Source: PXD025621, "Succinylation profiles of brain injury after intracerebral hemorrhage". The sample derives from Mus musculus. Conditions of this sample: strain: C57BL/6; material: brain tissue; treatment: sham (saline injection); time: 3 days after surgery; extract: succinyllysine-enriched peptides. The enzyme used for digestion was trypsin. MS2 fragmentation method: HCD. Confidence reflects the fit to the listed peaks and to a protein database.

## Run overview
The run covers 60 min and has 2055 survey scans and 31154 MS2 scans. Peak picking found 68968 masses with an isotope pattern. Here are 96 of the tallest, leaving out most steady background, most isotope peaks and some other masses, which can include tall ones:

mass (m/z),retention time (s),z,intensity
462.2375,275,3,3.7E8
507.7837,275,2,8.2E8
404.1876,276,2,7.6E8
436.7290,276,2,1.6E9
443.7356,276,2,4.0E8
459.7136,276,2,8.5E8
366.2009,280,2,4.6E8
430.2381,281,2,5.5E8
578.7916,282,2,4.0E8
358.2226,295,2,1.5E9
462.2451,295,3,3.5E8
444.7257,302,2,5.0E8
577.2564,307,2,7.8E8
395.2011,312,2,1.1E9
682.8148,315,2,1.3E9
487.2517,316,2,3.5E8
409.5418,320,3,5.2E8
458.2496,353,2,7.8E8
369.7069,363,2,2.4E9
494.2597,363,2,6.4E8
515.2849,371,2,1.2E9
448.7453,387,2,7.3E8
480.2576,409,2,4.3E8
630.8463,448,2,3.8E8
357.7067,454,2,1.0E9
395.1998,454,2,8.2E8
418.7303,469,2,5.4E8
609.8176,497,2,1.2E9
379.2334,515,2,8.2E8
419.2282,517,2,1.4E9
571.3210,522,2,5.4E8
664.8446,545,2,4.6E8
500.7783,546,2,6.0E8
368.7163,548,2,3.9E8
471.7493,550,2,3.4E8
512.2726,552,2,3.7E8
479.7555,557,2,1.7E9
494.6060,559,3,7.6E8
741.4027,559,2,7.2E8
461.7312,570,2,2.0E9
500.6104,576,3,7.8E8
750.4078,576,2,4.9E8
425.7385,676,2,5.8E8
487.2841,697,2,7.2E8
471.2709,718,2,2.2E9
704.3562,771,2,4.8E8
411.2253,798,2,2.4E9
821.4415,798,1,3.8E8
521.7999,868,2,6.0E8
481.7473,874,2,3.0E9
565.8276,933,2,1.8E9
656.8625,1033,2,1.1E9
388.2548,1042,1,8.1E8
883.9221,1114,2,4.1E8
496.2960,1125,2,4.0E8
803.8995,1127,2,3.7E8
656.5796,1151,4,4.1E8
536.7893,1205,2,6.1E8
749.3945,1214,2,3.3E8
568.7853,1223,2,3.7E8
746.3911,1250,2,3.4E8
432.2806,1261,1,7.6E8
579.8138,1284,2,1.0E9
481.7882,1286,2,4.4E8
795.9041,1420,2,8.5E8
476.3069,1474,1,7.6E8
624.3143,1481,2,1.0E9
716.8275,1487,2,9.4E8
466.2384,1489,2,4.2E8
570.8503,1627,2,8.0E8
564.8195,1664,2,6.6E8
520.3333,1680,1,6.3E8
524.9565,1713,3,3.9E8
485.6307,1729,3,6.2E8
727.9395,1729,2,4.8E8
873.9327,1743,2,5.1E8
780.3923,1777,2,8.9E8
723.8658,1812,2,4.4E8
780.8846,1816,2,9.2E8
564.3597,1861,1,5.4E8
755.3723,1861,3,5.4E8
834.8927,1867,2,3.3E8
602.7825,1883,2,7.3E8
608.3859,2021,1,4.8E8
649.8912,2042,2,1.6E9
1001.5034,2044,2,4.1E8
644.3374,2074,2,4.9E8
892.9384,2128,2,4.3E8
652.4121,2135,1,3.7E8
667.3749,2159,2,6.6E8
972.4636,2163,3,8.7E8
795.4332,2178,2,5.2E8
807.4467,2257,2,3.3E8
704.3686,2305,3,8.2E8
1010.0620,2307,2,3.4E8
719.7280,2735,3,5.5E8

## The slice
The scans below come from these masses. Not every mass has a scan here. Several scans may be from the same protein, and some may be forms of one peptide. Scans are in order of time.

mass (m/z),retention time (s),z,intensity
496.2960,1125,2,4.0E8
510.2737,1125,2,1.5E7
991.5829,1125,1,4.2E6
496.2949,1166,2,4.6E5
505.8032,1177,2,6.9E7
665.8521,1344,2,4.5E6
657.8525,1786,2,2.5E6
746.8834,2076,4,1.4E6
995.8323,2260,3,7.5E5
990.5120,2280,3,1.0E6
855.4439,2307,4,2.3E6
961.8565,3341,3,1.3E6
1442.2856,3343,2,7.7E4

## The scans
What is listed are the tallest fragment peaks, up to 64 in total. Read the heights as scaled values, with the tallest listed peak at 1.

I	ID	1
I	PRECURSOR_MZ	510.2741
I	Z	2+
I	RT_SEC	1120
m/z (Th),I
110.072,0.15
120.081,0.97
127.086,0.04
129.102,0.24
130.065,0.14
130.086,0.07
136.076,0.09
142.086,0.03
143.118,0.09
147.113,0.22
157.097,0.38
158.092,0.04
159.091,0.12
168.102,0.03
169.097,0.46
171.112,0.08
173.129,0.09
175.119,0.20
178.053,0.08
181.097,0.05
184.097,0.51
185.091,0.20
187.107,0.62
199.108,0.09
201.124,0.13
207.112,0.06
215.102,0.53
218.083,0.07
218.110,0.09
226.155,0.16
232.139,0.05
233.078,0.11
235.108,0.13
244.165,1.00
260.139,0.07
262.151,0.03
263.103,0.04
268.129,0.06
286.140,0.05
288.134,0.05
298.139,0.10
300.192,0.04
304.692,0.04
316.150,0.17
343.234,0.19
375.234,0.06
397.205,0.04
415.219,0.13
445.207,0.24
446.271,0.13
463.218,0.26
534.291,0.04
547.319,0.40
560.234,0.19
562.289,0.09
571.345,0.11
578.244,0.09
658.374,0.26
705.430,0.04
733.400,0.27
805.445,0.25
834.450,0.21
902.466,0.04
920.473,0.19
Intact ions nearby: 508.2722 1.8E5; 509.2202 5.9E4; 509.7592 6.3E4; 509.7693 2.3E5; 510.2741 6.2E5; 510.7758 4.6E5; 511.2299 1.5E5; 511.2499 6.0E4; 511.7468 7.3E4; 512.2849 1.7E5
Assignments:
mz,ion
147.11,y1
244.17,y2
343.23,y3
571.35,y4
658.37,y5
805.45,y6
920.47,y7
215.10,b2
129.10,y1-H2O
130.09,y1-NH3
226.16,y2-H2O
902.47,y7-H2O
187.11,a2
415.22,int SK(+100.02)V
445.21,int FSK(+100.02)-H2O
463.22,int FSK(+100.02)
562.29,int FSK(+100.02)V
578.24,int DFSK(+100.02)
120.08,immonium F
Candidate sequences:
* VDFSK(+100.02)VPK - 0.99
Source protein: Acetyl-CoA acetyltransferase, mitochondrial (Acat1, Q8QZT1)

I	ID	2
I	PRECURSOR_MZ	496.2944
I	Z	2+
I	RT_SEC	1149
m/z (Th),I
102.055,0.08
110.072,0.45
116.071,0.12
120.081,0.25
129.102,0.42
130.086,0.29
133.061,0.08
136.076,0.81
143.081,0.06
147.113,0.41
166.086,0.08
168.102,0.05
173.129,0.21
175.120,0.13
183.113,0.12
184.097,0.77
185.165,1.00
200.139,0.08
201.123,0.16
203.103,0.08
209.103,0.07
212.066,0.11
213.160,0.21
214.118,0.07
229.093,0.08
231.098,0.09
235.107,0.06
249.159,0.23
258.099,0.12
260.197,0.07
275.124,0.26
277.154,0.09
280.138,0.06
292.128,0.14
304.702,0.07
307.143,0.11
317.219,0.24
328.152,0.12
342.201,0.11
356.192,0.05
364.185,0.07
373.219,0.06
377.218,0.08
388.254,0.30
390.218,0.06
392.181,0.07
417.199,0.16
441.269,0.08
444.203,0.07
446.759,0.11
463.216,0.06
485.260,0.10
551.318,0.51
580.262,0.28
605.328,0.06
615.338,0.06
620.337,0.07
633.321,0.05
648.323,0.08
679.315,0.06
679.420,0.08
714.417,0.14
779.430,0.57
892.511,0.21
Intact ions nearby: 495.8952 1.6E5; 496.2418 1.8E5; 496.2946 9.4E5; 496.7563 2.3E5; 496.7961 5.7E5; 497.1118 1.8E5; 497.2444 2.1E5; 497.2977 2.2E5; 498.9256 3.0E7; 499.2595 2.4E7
Assignments:
mz,ion
147.11,y1
260.20,y2
317.22,y3
388.25,y4
551.32,y5
779.43,y6
390.22,y6++
892.51,y7
446.76,y7++
213.16,b2
441.27,b3
129.10,y1-H2O
130.09,y1-NH3
185.17,a2
235.11,int YA
292.13,int YAG
342.20,int LK(+100.02)
364.19,int K(+100.02)Y-CO
392.18,int K(+100.02)Y
463.22,int K(+100.02)YA
136.08,immonium Y
Candidate sequences:
* VLK(+100.02)YAGLK - 0.99
Source protein: Acetyl-CoA acetyltransferase, mitochondrial (Acat1, Q8QZT1)

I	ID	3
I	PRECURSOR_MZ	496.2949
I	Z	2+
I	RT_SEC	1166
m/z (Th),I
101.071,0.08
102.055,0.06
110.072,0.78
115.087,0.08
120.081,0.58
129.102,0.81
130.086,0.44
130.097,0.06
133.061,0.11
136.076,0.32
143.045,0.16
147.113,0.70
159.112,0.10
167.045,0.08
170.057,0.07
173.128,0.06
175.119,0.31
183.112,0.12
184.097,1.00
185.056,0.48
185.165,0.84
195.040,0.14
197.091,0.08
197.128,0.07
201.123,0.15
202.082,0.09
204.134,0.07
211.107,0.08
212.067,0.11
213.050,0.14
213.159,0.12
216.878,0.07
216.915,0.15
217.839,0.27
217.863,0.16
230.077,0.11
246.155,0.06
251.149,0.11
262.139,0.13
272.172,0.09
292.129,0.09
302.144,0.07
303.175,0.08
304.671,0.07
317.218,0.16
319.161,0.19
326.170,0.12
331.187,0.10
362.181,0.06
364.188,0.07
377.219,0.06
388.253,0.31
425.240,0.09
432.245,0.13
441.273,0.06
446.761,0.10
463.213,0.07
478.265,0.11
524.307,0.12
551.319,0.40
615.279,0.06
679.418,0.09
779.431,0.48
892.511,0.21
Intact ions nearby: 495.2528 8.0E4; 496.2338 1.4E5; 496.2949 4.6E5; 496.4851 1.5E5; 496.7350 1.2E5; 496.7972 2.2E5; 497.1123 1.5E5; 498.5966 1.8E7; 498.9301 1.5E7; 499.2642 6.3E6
The same precursor as scan 2 and at about the same time. Recurring here: scan 2's b3, y1, y3, y4, y5, y6, y7 and y7++.
Assignments:
mz,ion
147.11,y1
317.22,y3
388.25,y4
551.32,y5
779.43,y6
892.51,y7
446.76,y7++
213.16,b2
441.27,b3
129.10,y1-H2O
130.09,y1-NH3
185.17,a2
292.13,int YAG
136.08,immonium Y
Candidate sequences:
* VLK(+100.02)YAGLK - 0.99
Source protein: Acetyl-CoA acetyltransferase, mitochondrial (Acat1, Q8QZT1)

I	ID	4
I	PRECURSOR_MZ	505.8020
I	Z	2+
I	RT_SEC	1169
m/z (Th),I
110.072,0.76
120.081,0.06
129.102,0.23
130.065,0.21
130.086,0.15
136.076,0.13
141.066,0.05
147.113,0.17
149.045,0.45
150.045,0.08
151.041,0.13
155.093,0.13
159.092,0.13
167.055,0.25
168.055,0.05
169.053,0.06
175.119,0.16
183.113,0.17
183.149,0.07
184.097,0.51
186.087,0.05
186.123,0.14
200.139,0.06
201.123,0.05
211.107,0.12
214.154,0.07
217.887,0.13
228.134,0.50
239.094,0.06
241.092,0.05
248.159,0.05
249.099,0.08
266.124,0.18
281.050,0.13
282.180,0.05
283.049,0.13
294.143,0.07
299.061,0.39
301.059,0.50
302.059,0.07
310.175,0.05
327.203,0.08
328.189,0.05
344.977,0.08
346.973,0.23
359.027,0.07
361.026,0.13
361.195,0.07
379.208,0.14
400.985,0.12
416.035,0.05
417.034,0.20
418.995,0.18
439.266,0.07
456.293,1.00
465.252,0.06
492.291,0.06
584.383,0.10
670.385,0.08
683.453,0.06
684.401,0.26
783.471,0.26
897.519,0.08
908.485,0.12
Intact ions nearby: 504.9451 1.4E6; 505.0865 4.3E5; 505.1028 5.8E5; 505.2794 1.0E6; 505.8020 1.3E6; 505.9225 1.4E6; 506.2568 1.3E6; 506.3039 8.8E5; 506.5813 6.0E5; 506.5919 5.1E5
Assignments:
mz,ion
175.12,y1
456.29,y4
684.40,y5
783.47,y6
897.52,y7
228.13,b2
327.20,b3
439.27,y4-NH3
211.11,b2-NH3
310.18,b3-NH3
200.14,a2
282.18,int PLA
Candidate sequences:
* LNVK(+100.02)PLAR - 0.99
Source protein: Acetyl-CoA acetyltransferase, mitochondrial (Acat1, Q8QZT1)

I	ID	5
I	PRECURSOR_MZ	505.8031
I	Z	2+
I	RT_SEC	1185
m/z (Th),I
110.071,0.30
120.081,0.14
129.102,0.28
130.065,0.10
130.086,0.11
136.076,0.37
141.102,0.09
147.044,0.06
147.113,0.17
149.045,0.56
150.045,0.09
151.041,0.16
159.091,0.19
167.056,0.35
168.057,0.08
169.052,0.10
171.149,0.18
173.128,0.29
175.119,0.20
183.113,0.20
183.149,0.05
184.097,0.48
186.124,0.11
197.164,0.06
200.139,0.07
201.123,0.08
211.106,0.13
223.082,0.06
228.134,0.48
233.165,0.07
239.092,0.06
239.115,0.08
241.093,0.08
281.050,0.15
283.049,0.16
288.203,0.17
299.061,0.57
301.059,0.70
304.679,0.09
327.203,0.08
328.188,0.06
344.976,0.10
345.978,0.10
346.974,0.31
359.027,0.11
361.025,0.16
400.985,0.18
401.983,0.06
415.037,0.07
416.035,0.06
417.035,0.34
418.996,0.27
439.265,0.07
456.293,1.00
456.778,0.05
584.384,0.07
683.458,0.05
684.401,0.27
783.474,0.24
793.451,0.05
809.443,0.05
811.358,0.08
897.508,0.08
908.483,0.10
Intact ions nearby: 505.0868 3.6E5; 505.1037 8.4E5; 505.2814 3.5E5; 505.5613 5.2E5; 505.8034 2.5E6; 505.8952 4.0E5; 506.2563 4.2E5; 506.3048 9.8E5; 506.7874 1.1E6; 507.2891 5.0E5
The same precursor as scan 4 and at about the same time. The peaks in common include that scan's b2, b3, y1, y4, y5, y6 and y7.
Assignments:
mz,ion
175.12,y1
456.29,y4
684.40,y5
783.47,y6
897.51,y7
228.13,b2
327.20,b3
439.27,y4-NH3
211.11,b2-NH3
200.14,a2
Candidate sequences:
* LNVK(+100.02)PLAR - 0.99
Source protein: Acetyl-CoA acetyltransferase, mitochondrial (Acat1, Q8QZT1)

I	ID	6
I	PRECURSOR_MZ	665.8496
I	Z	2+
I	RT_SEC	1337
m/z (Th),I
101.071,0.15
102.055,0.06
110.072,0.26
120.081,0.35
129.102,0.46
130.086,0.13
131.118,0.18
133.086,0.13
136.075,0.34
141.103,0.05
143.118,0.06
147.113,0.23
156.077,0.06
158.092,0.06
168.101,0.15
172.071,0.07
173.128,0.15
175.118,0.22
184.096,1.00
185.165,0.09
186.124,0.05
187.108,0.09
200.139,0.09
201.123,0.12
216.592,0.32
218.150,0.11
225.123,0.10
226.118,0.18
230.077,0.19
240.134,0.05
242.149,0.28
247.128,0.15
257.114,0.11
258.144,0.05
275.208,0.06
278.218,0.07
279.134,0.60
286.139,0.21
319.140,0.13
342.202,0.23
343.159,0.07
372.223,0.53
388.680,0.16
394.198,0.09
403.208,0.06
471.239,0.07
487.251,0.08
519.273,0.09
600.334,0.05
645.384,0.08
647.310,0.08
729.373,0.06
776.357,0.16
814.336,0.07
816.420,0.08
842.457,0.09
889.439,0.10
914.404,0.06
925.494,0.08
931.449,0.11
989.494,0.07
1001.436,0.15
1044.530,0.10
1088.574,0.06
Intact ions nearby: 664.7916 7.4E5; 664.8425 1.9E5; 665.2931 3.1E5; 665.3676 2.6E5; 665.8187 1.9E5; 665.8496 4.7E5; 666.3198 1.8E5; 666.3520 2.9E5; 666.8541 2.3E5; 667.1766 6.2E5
Assignments:
mz,ion
147.11,y1
372.22,y3
487.25,y4
600.33,y5
729.37,y6
842.46,y7
989.49,y8
342.20,b2
129.10,y1-H2O
130.09,y1-NH3
258.14,y2-NH3
925.49,y8-CH4SO
471.24,b7-H2O++
101.07,immonium Q
102.06,immonium E
Candidate sequences:
* IK(+100.02)M(+15.99)LEIDPQK - 0.90
Source protein: Acetyl-CoA acetyltransferase, mitochondrial (Acat1, Q8QZT1)

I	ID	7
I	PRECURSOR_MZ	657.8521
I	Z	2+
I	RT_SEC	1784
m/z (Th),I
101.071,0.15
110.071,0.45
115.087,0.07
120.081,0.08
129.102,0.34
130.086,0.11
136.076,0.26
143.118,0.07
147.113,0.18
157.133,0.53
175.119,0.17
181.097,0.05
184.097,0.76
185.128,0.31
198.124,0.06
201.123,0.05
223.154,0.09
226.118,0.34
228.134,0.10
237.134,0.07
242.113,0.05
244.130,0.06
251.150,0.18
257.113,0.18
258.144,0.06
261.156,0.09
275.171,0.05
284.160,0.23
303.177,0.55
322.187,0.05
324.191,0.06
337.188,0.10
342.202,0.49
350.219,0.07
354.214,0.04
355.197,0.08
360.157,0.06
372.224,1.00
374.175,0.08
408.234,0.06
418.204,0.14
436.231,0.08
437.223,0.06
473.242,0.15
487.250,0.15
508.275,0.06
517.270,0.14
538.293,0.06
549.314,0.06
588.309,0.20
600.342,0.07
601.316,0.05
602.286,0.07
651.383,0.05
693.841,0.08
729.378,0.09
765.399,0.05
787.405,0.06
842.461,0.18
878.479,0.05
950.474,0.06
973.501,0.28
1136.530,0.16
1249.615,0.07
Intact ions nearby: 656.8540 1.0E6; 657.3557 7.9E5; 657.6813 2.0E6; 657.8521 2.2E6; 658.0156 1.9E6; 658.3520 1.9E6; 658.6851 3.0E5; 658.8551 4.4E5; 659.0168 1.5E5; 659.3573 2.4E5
Relative to scan 6, this peptide measures about 16.00 Da lighter. Recurring here: that scan's b2, y1, y3, y4, y6 and y7. Shifted by that mass: scan 6's y8 to 973.50.
Assignments:
mz,ion
147.11,y1
275.17,y2
372.22,y3
487.25,y4
729.38,y6
842.46,y7
973.50,y8
342.20,b2
473.24,b3
129.10,y1-H2O
130.09,y1-NH3
258.14,y2-NH3
354.21,y3-H2O
355.20,y3-NH3
324.19,b2-H2O
374.18,int MLE
602.29,int K(+100.02)MLE
101.07,immonium Q
Candidate sequences:
* IK(+100.02)MLEIDPQK - 0.90
Source protein: Acetyl-CoA acetyltransferase, mitochondrial (Acat1, Q8QZT1)

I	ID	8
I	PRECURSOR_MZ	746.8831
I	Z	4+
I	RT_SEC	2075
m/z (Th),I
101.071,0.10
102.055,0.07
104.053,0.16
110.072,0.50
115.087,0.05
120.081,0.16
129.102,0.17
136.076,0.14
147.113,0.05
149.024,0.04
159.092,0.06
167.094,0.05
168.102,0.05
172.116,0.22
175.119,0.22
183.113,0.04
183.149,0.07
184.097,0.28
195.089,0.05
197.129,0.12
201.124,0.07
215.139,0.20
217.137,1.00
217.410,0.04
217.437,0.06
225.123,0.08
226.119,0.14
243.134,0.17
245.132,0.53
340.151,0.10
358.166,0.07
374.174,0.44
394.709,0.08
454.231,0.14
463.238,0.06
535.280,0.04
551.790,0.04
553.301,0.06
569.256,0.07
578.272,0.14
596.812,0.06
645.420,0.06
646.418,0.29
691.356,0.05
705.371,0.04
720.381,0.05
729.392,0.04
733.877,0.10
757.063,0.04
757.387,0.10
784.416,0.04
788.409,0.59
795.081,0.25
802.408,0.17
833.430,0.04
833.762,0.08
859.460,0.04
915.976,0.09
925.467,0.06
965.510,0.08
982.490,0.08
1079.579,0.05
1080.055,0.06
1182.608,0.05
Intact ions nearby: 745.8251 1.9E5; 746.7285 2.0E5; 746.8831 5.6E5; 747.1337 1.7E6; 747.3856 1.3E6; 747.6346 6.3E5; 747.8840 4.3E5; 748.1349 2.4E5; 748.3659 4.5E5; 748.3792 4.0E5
Assignments:
mz,ion
175.12,y1
578.27,y6
691.36,y7
788.41,y8
394.71,y8++
925.47,y9
463.24,y9++
982.49,y10
1182.61,y12
705.37,y15++
733.88,y16++
802.41,y17++
535.28,y17+++
915.98,y19++
965.51,y20++
795.08,y23+++
833.43,y24+++
245.13,b2
374.17,b3
454.23,y9-H2O++
217.14,a2
167.09,int HG-CO
183.11,int SL-H2O
195.09,int HG
201.12,int SL
215.14,int LE-CO
225.12,int LE-H2O
226.12,int PQ
243.13,int LE
553.30,int PQK(+100.02)V
569.26,int DPQK(+100.02)
101.07,immonium Q
102.06,immonium E
104.05,immonium M
110.07,immonium H
833.76,y24+++ isotope
Candidate sequences:
* MLEIDPQK(+100.02)VNIHGGAVSLGHPIGMSGAR - 0.99
Source protein: Acetyl-CoA acetyltransferase, mitochondrial (Acat1, Q8QZT1)

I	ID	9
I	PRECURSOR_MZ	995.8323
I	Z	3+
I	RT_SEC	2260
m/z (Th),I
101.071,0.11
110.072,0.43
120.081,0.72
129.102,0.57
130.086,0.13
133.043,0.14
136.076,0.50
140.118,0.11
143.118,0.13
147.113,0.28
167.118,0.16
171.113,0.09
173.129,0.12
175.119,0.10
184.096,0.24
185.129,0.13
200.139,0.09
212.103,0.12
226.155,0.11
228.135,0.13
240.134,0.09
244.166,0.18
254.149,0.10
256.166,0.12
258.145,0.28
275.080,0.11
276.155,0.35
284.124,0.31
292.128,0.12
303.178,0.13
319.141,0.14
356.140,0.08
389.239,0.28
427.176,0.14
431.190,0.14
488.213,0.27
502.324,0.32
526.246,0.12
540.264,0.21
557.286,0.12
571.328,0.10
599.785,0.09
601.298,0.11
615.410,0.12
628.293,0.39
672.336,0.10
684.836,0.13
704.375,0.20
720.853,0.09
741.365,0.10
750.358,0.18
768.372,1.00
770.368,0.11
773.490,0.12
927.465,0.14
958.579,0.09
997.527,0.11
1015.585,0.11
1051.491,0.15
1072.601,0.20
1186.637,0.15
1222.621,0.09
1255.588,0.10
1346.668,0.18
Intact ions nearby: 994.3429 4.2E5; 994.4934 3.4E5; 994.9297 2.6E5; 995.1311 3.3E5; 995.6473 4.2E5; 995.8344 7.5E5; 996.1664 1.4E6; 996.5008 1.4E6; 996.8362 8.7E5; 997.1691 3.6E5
Assignments:
mz,ion
147.11,y1
276.16,y2
389.24,y3
502.32,y4
615.41,y5
1015.59,y11
1072.60,y12
1186.64,y13
1346.67,y14
356.14,b3
427.18,b4
540.26,b5
768.37,b6
1051.49,b9
526.25,b9++
599.79,b10++
1255.59,b11
628.29,b11++
684.84,b12++
129.10,y1-H2O
130.09,y1-NH3
258.15,y2-H2O
704.38,b6-CH4SO
750.36,b6-H2O
143.12,int GL-CO
171.11,int GL
185.13,int AL
275.08,int C(+57.02)N
284.12,int PGE
431.19,int PGEF
488.21,int PGEFG
601.30,int PGEFGL
110.07,immonium H
120.08,immonium F
133.04,immonium C(cam)
Candidate sequences:
* M(+15.99)AHALK(+100.02)PGEFGLASIC(+57.02)NGGGGASALLIEK - 0.90
Source protein: Acetyl-CoA acetyltransferase, mitochondrial (Acat1, Q8QZT1)

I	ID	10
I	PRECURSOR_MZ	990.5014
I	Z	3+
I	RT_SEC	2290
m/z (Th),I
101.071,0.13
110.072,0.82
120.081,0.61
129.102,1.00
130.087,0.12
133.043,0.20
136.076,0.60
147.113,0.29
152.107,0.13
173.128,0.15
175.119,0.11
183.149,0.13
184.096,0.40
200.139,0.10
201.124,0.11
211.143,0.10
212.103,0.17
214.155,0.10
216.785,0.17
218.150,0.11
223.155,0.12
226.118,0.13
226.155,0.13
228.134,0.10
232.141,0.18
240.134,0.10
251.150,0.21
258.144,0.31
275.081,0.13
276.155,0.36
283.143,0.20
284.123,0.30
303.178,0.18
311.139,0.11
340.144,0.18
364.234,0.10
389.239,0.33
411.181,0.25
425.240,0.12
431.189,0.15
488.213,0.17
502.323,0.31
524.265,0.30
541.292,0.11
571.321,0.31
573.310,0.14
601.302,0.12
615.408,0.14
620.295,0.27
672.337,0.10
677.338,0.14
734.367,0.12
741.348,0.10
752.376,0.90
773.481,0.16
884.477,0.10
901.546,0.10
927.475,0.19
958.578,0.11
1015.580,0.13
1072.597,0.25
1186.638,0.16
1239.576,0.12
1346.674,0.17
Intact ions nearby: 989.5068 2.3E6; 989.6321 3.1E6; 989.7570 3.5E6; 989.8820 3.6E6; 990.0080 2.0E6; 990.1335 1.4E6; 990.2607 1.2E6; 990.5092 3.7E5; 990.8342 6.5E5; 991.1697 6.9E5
Compared with scan 9, this peptide measures about 15.99 Da lighter. Recurring here: scan 9's y2, y3, y4, y5, y11, y12, y13 and y14. Moved by the same mass: that scan's b3 to 340.14, b4 to 411.18, b5 to 524.27, b6 to 752.38, b11 to 1239.58.
Assignments:
mz,ion
147.11,y1
276.16,y2
389.24,y3
502.32,y4
615.41,y5
773.48,y7
1015.58,y11
1072.60,y12
1186.64,y13
1346.67,y14
340.14,b3
411.18,b4
524.27,b5
752.38,b6
1239.58,b11
620.30,b11++
129.10,y1-H2O
130.09,y1-NH3
258.14,y2-H2O
734.37,b6-H2O
173.13,int SI-CO
201.12,int SI
275.08,int C(+57.02)N
284.12,int PGE
431.19,int PGEF
488.21,int PGEFG
601.30,int PGEFGL
110.07,immonium H
120.08,immonium F
133.04,immonium C(cam)
Candidate sequences:
* MAHALK(+100.02)PGEFGLASIC(+57.02)NGGGGASALLIEK - 0.90
Source protein: Acetyl-CoA acetyltransferase, mitochondrial (Acat1, Q8QZT1)

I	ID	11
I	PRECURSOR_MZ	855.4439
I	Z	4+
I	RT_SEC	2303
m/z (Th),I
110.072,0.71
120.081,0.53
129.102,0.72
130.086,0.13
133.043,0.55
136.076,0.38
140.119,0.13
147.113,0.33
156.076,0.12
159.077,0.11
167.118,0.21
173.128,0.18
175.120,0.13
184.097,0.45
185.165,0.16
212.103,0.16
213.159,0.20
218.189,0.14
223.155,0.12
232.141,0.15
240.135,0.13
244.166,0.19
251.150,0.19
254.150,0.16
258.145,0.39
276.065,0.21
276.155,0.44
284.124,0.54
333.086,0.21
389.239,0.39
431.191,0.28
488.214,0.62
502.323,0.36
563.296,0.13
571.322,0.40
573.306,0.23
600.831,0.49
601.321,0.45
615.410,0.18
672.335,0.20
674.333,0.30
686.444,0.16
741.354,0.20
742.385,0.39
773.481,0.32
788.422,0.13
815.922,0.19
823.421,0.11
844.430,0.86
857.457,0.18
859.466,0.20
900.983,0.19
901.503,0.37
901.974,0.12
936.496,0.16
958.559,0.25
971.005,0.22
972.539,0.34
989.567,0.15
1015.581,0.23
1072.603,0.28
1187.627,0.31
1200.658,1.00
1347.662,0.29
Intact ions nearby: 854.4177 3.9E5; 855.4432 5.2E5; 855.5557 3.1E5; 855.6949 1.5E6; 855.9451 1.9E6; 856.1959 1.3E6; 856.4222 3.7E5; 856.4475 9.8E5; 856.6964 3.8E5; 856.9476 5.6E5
Relative to scan 10, this peptide measures about 449.26 Da heavier. Recurring here: that scan's y1, y2, y3, y4, y5, y7, y11 and y12.
Assignments:
mz,ion
147.11,y1
276.16,y2
389.24,y3
502.32,y4
615.41,y5
686.44,y6
773.48,y7
958.56,y10
1015.58,y11
1072.60,y12
1187.63,y13
1347.66,y14
674.33,y14++
213.16,b2
788.42,b7
859.47,b8
972.54,b9
1200.66,b10
600.83,b10++
742.39,b13++
815.92,b14++
844.43,b15++
563.30,b15+++
900.98,b16++
936.50,b17++
129.10,y1-H2O
130.09,y1-NH3
258.15,y2-H2O
857.46,y18-H2O++
971.01,b18-H2O++
185.17,a2
159.08,int AS
276.07,int C(+57.02)N(+0.98)
284.12,int PGE
333.09,int C(+57.02)N(+0.98)G
431.19,int PGEF
488.21,int PGEFG
110.07,immonium H
120.08,immonium F
133.04,immonium C(cam)
Candidate sequences:
* IVVHMAHALK(+100.02)PGEFGLASIC(+57.02)N(+0.98)GGGGASALLIEK - 0.90
Source protein: Acetyl-CoA acetyltransferase, mitochondrial (Acat1, Q8QZT1)

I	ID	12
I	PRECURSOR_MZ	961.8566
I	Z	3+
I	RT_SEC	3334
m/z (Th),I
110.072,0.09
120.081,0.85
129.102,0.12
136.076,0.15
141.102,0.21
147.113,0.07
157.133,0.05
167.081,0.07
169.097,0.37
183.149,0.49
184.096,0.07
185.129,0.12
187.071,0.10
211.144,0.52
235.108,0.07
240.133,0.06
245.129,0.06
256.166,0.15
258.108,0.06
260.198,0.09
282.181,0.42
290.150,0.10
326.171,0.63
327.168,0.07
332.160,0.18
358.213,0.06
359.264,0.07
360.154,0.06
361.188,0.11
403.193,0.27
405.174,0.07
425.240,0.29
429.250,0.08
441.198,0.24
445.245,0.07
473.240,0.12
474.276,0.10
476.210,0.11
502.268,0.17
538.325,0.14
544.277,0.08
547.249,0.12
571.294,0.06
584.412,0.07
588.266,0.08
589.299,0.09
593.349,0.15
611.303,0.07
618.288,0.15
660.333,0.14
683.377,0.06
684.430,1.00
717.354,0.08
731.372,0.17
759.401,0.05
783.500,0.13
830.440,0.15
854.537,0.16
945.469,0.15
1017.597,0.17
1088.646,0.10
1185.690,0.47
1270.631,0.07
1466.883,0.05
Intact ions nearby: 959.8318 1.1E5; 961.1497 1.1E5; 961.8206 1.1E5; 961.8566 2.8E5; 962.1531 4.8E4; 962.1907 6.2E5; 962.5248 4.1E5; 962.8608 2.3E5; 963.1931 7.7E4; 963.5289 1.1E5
Assignments:
mz,ion
147.11,y1
260.20,y2
359.26,y3
684.43,y5
783.50,y6
854.54,y7
1017.60,y8
1088.65,y9
1185.69,y10
593.35,y10++
185.13,b2
256.17,b3
474.28,b5
589.30,b6
660.33,b7
731.37,b8
830.44,b9
945.47,b10
1270.63,b13
129.10,y1-H2O
571.29,b6-H2O
157.13,a2
141.10,int AP-CO
169.10,int AP
183.15,int PI-CO
187.07,int AD
211.14,int PI
235.11,int AY
240.13,int APA
245.13,int FP
258.11,int ADA
282.18,int PLA
290.15,int AAF
326.17,int PK(+100.02)
332.16,int PAY
358.21,int FPL
360.15,int DFP
361.19,int AAFA
425.24,int VPK(+100.02)
429.25,int FPLA
441.20,int DPID
473.24,int PIDF
502.27,int PAYAV
538.33,int PK(+100.02)VL
683.38,int PIDFPL
120.08,immonium F
136.08,immonium Y
Candidate sequences:
* IAAFADAAVDPIDFPLAPAYAVPK(+100.02)VLK - 0.99
Source protein: Acetyl-CoA acetyltransferase, mitochondrial (Acat1, Q8QZT1)

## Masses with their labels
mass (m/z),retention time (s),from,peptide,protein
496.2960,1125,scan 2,VLK(+100.02)YAGLK,Acat1
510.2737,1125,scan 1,VDFSK(+100.02)VPK,Acat1
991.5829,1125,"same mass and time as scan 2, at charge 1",VLK(+100.02)YAGLK,Acat1
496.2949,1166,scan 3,VLK(+100.02)YAGLK,Acat1
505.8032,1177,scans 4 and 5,LNVK(+100.02)PLAR,Acat1
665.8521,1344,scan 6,IK(+100.02)M(+15.99)LEIDPQK,Acat1
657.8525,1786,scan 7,IK(+100.02)MLEIDPQK,Acat1
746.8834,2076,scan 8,MLEIDPQK(+100.02)VNIHGGAVSLGHPIGMSGAR,Acat1
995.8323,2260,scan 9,M(+15.99)AHALK(+100.02)PGEFGLASIC(+57.02)NGGGGASALLIEK,Acat1
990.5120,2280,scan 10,MAHALK(+100.02)PGEFGLASIC(+57.02)NGGGGASALLIEK,Acat1
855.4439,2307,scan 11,IVVHMAHALK(+100.02)PGEFGLASIC(+57.02)N(+0.98)GGGGASALLIEK,Acat1
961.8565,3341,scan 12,IAAFADAAVDPIDFPLAPAYAVPK(+100.02)VLK,Acat1
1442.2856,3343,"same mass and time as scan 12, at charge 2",IAAFADAAVDPIDFPLAPAYAVPK(+100.02)VLK,Acat1

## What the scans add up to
- Scans 1, 2, 3, 4, 5, 6, 7, 8, 9, 10, 11 and 12: 8 peptides of Acetyl-CoA acetyltransferase, mitochondrial (Acat1, Q8QZT1). These scans cover residues 256-263, 301-340 and 361-423 of its 424 residues.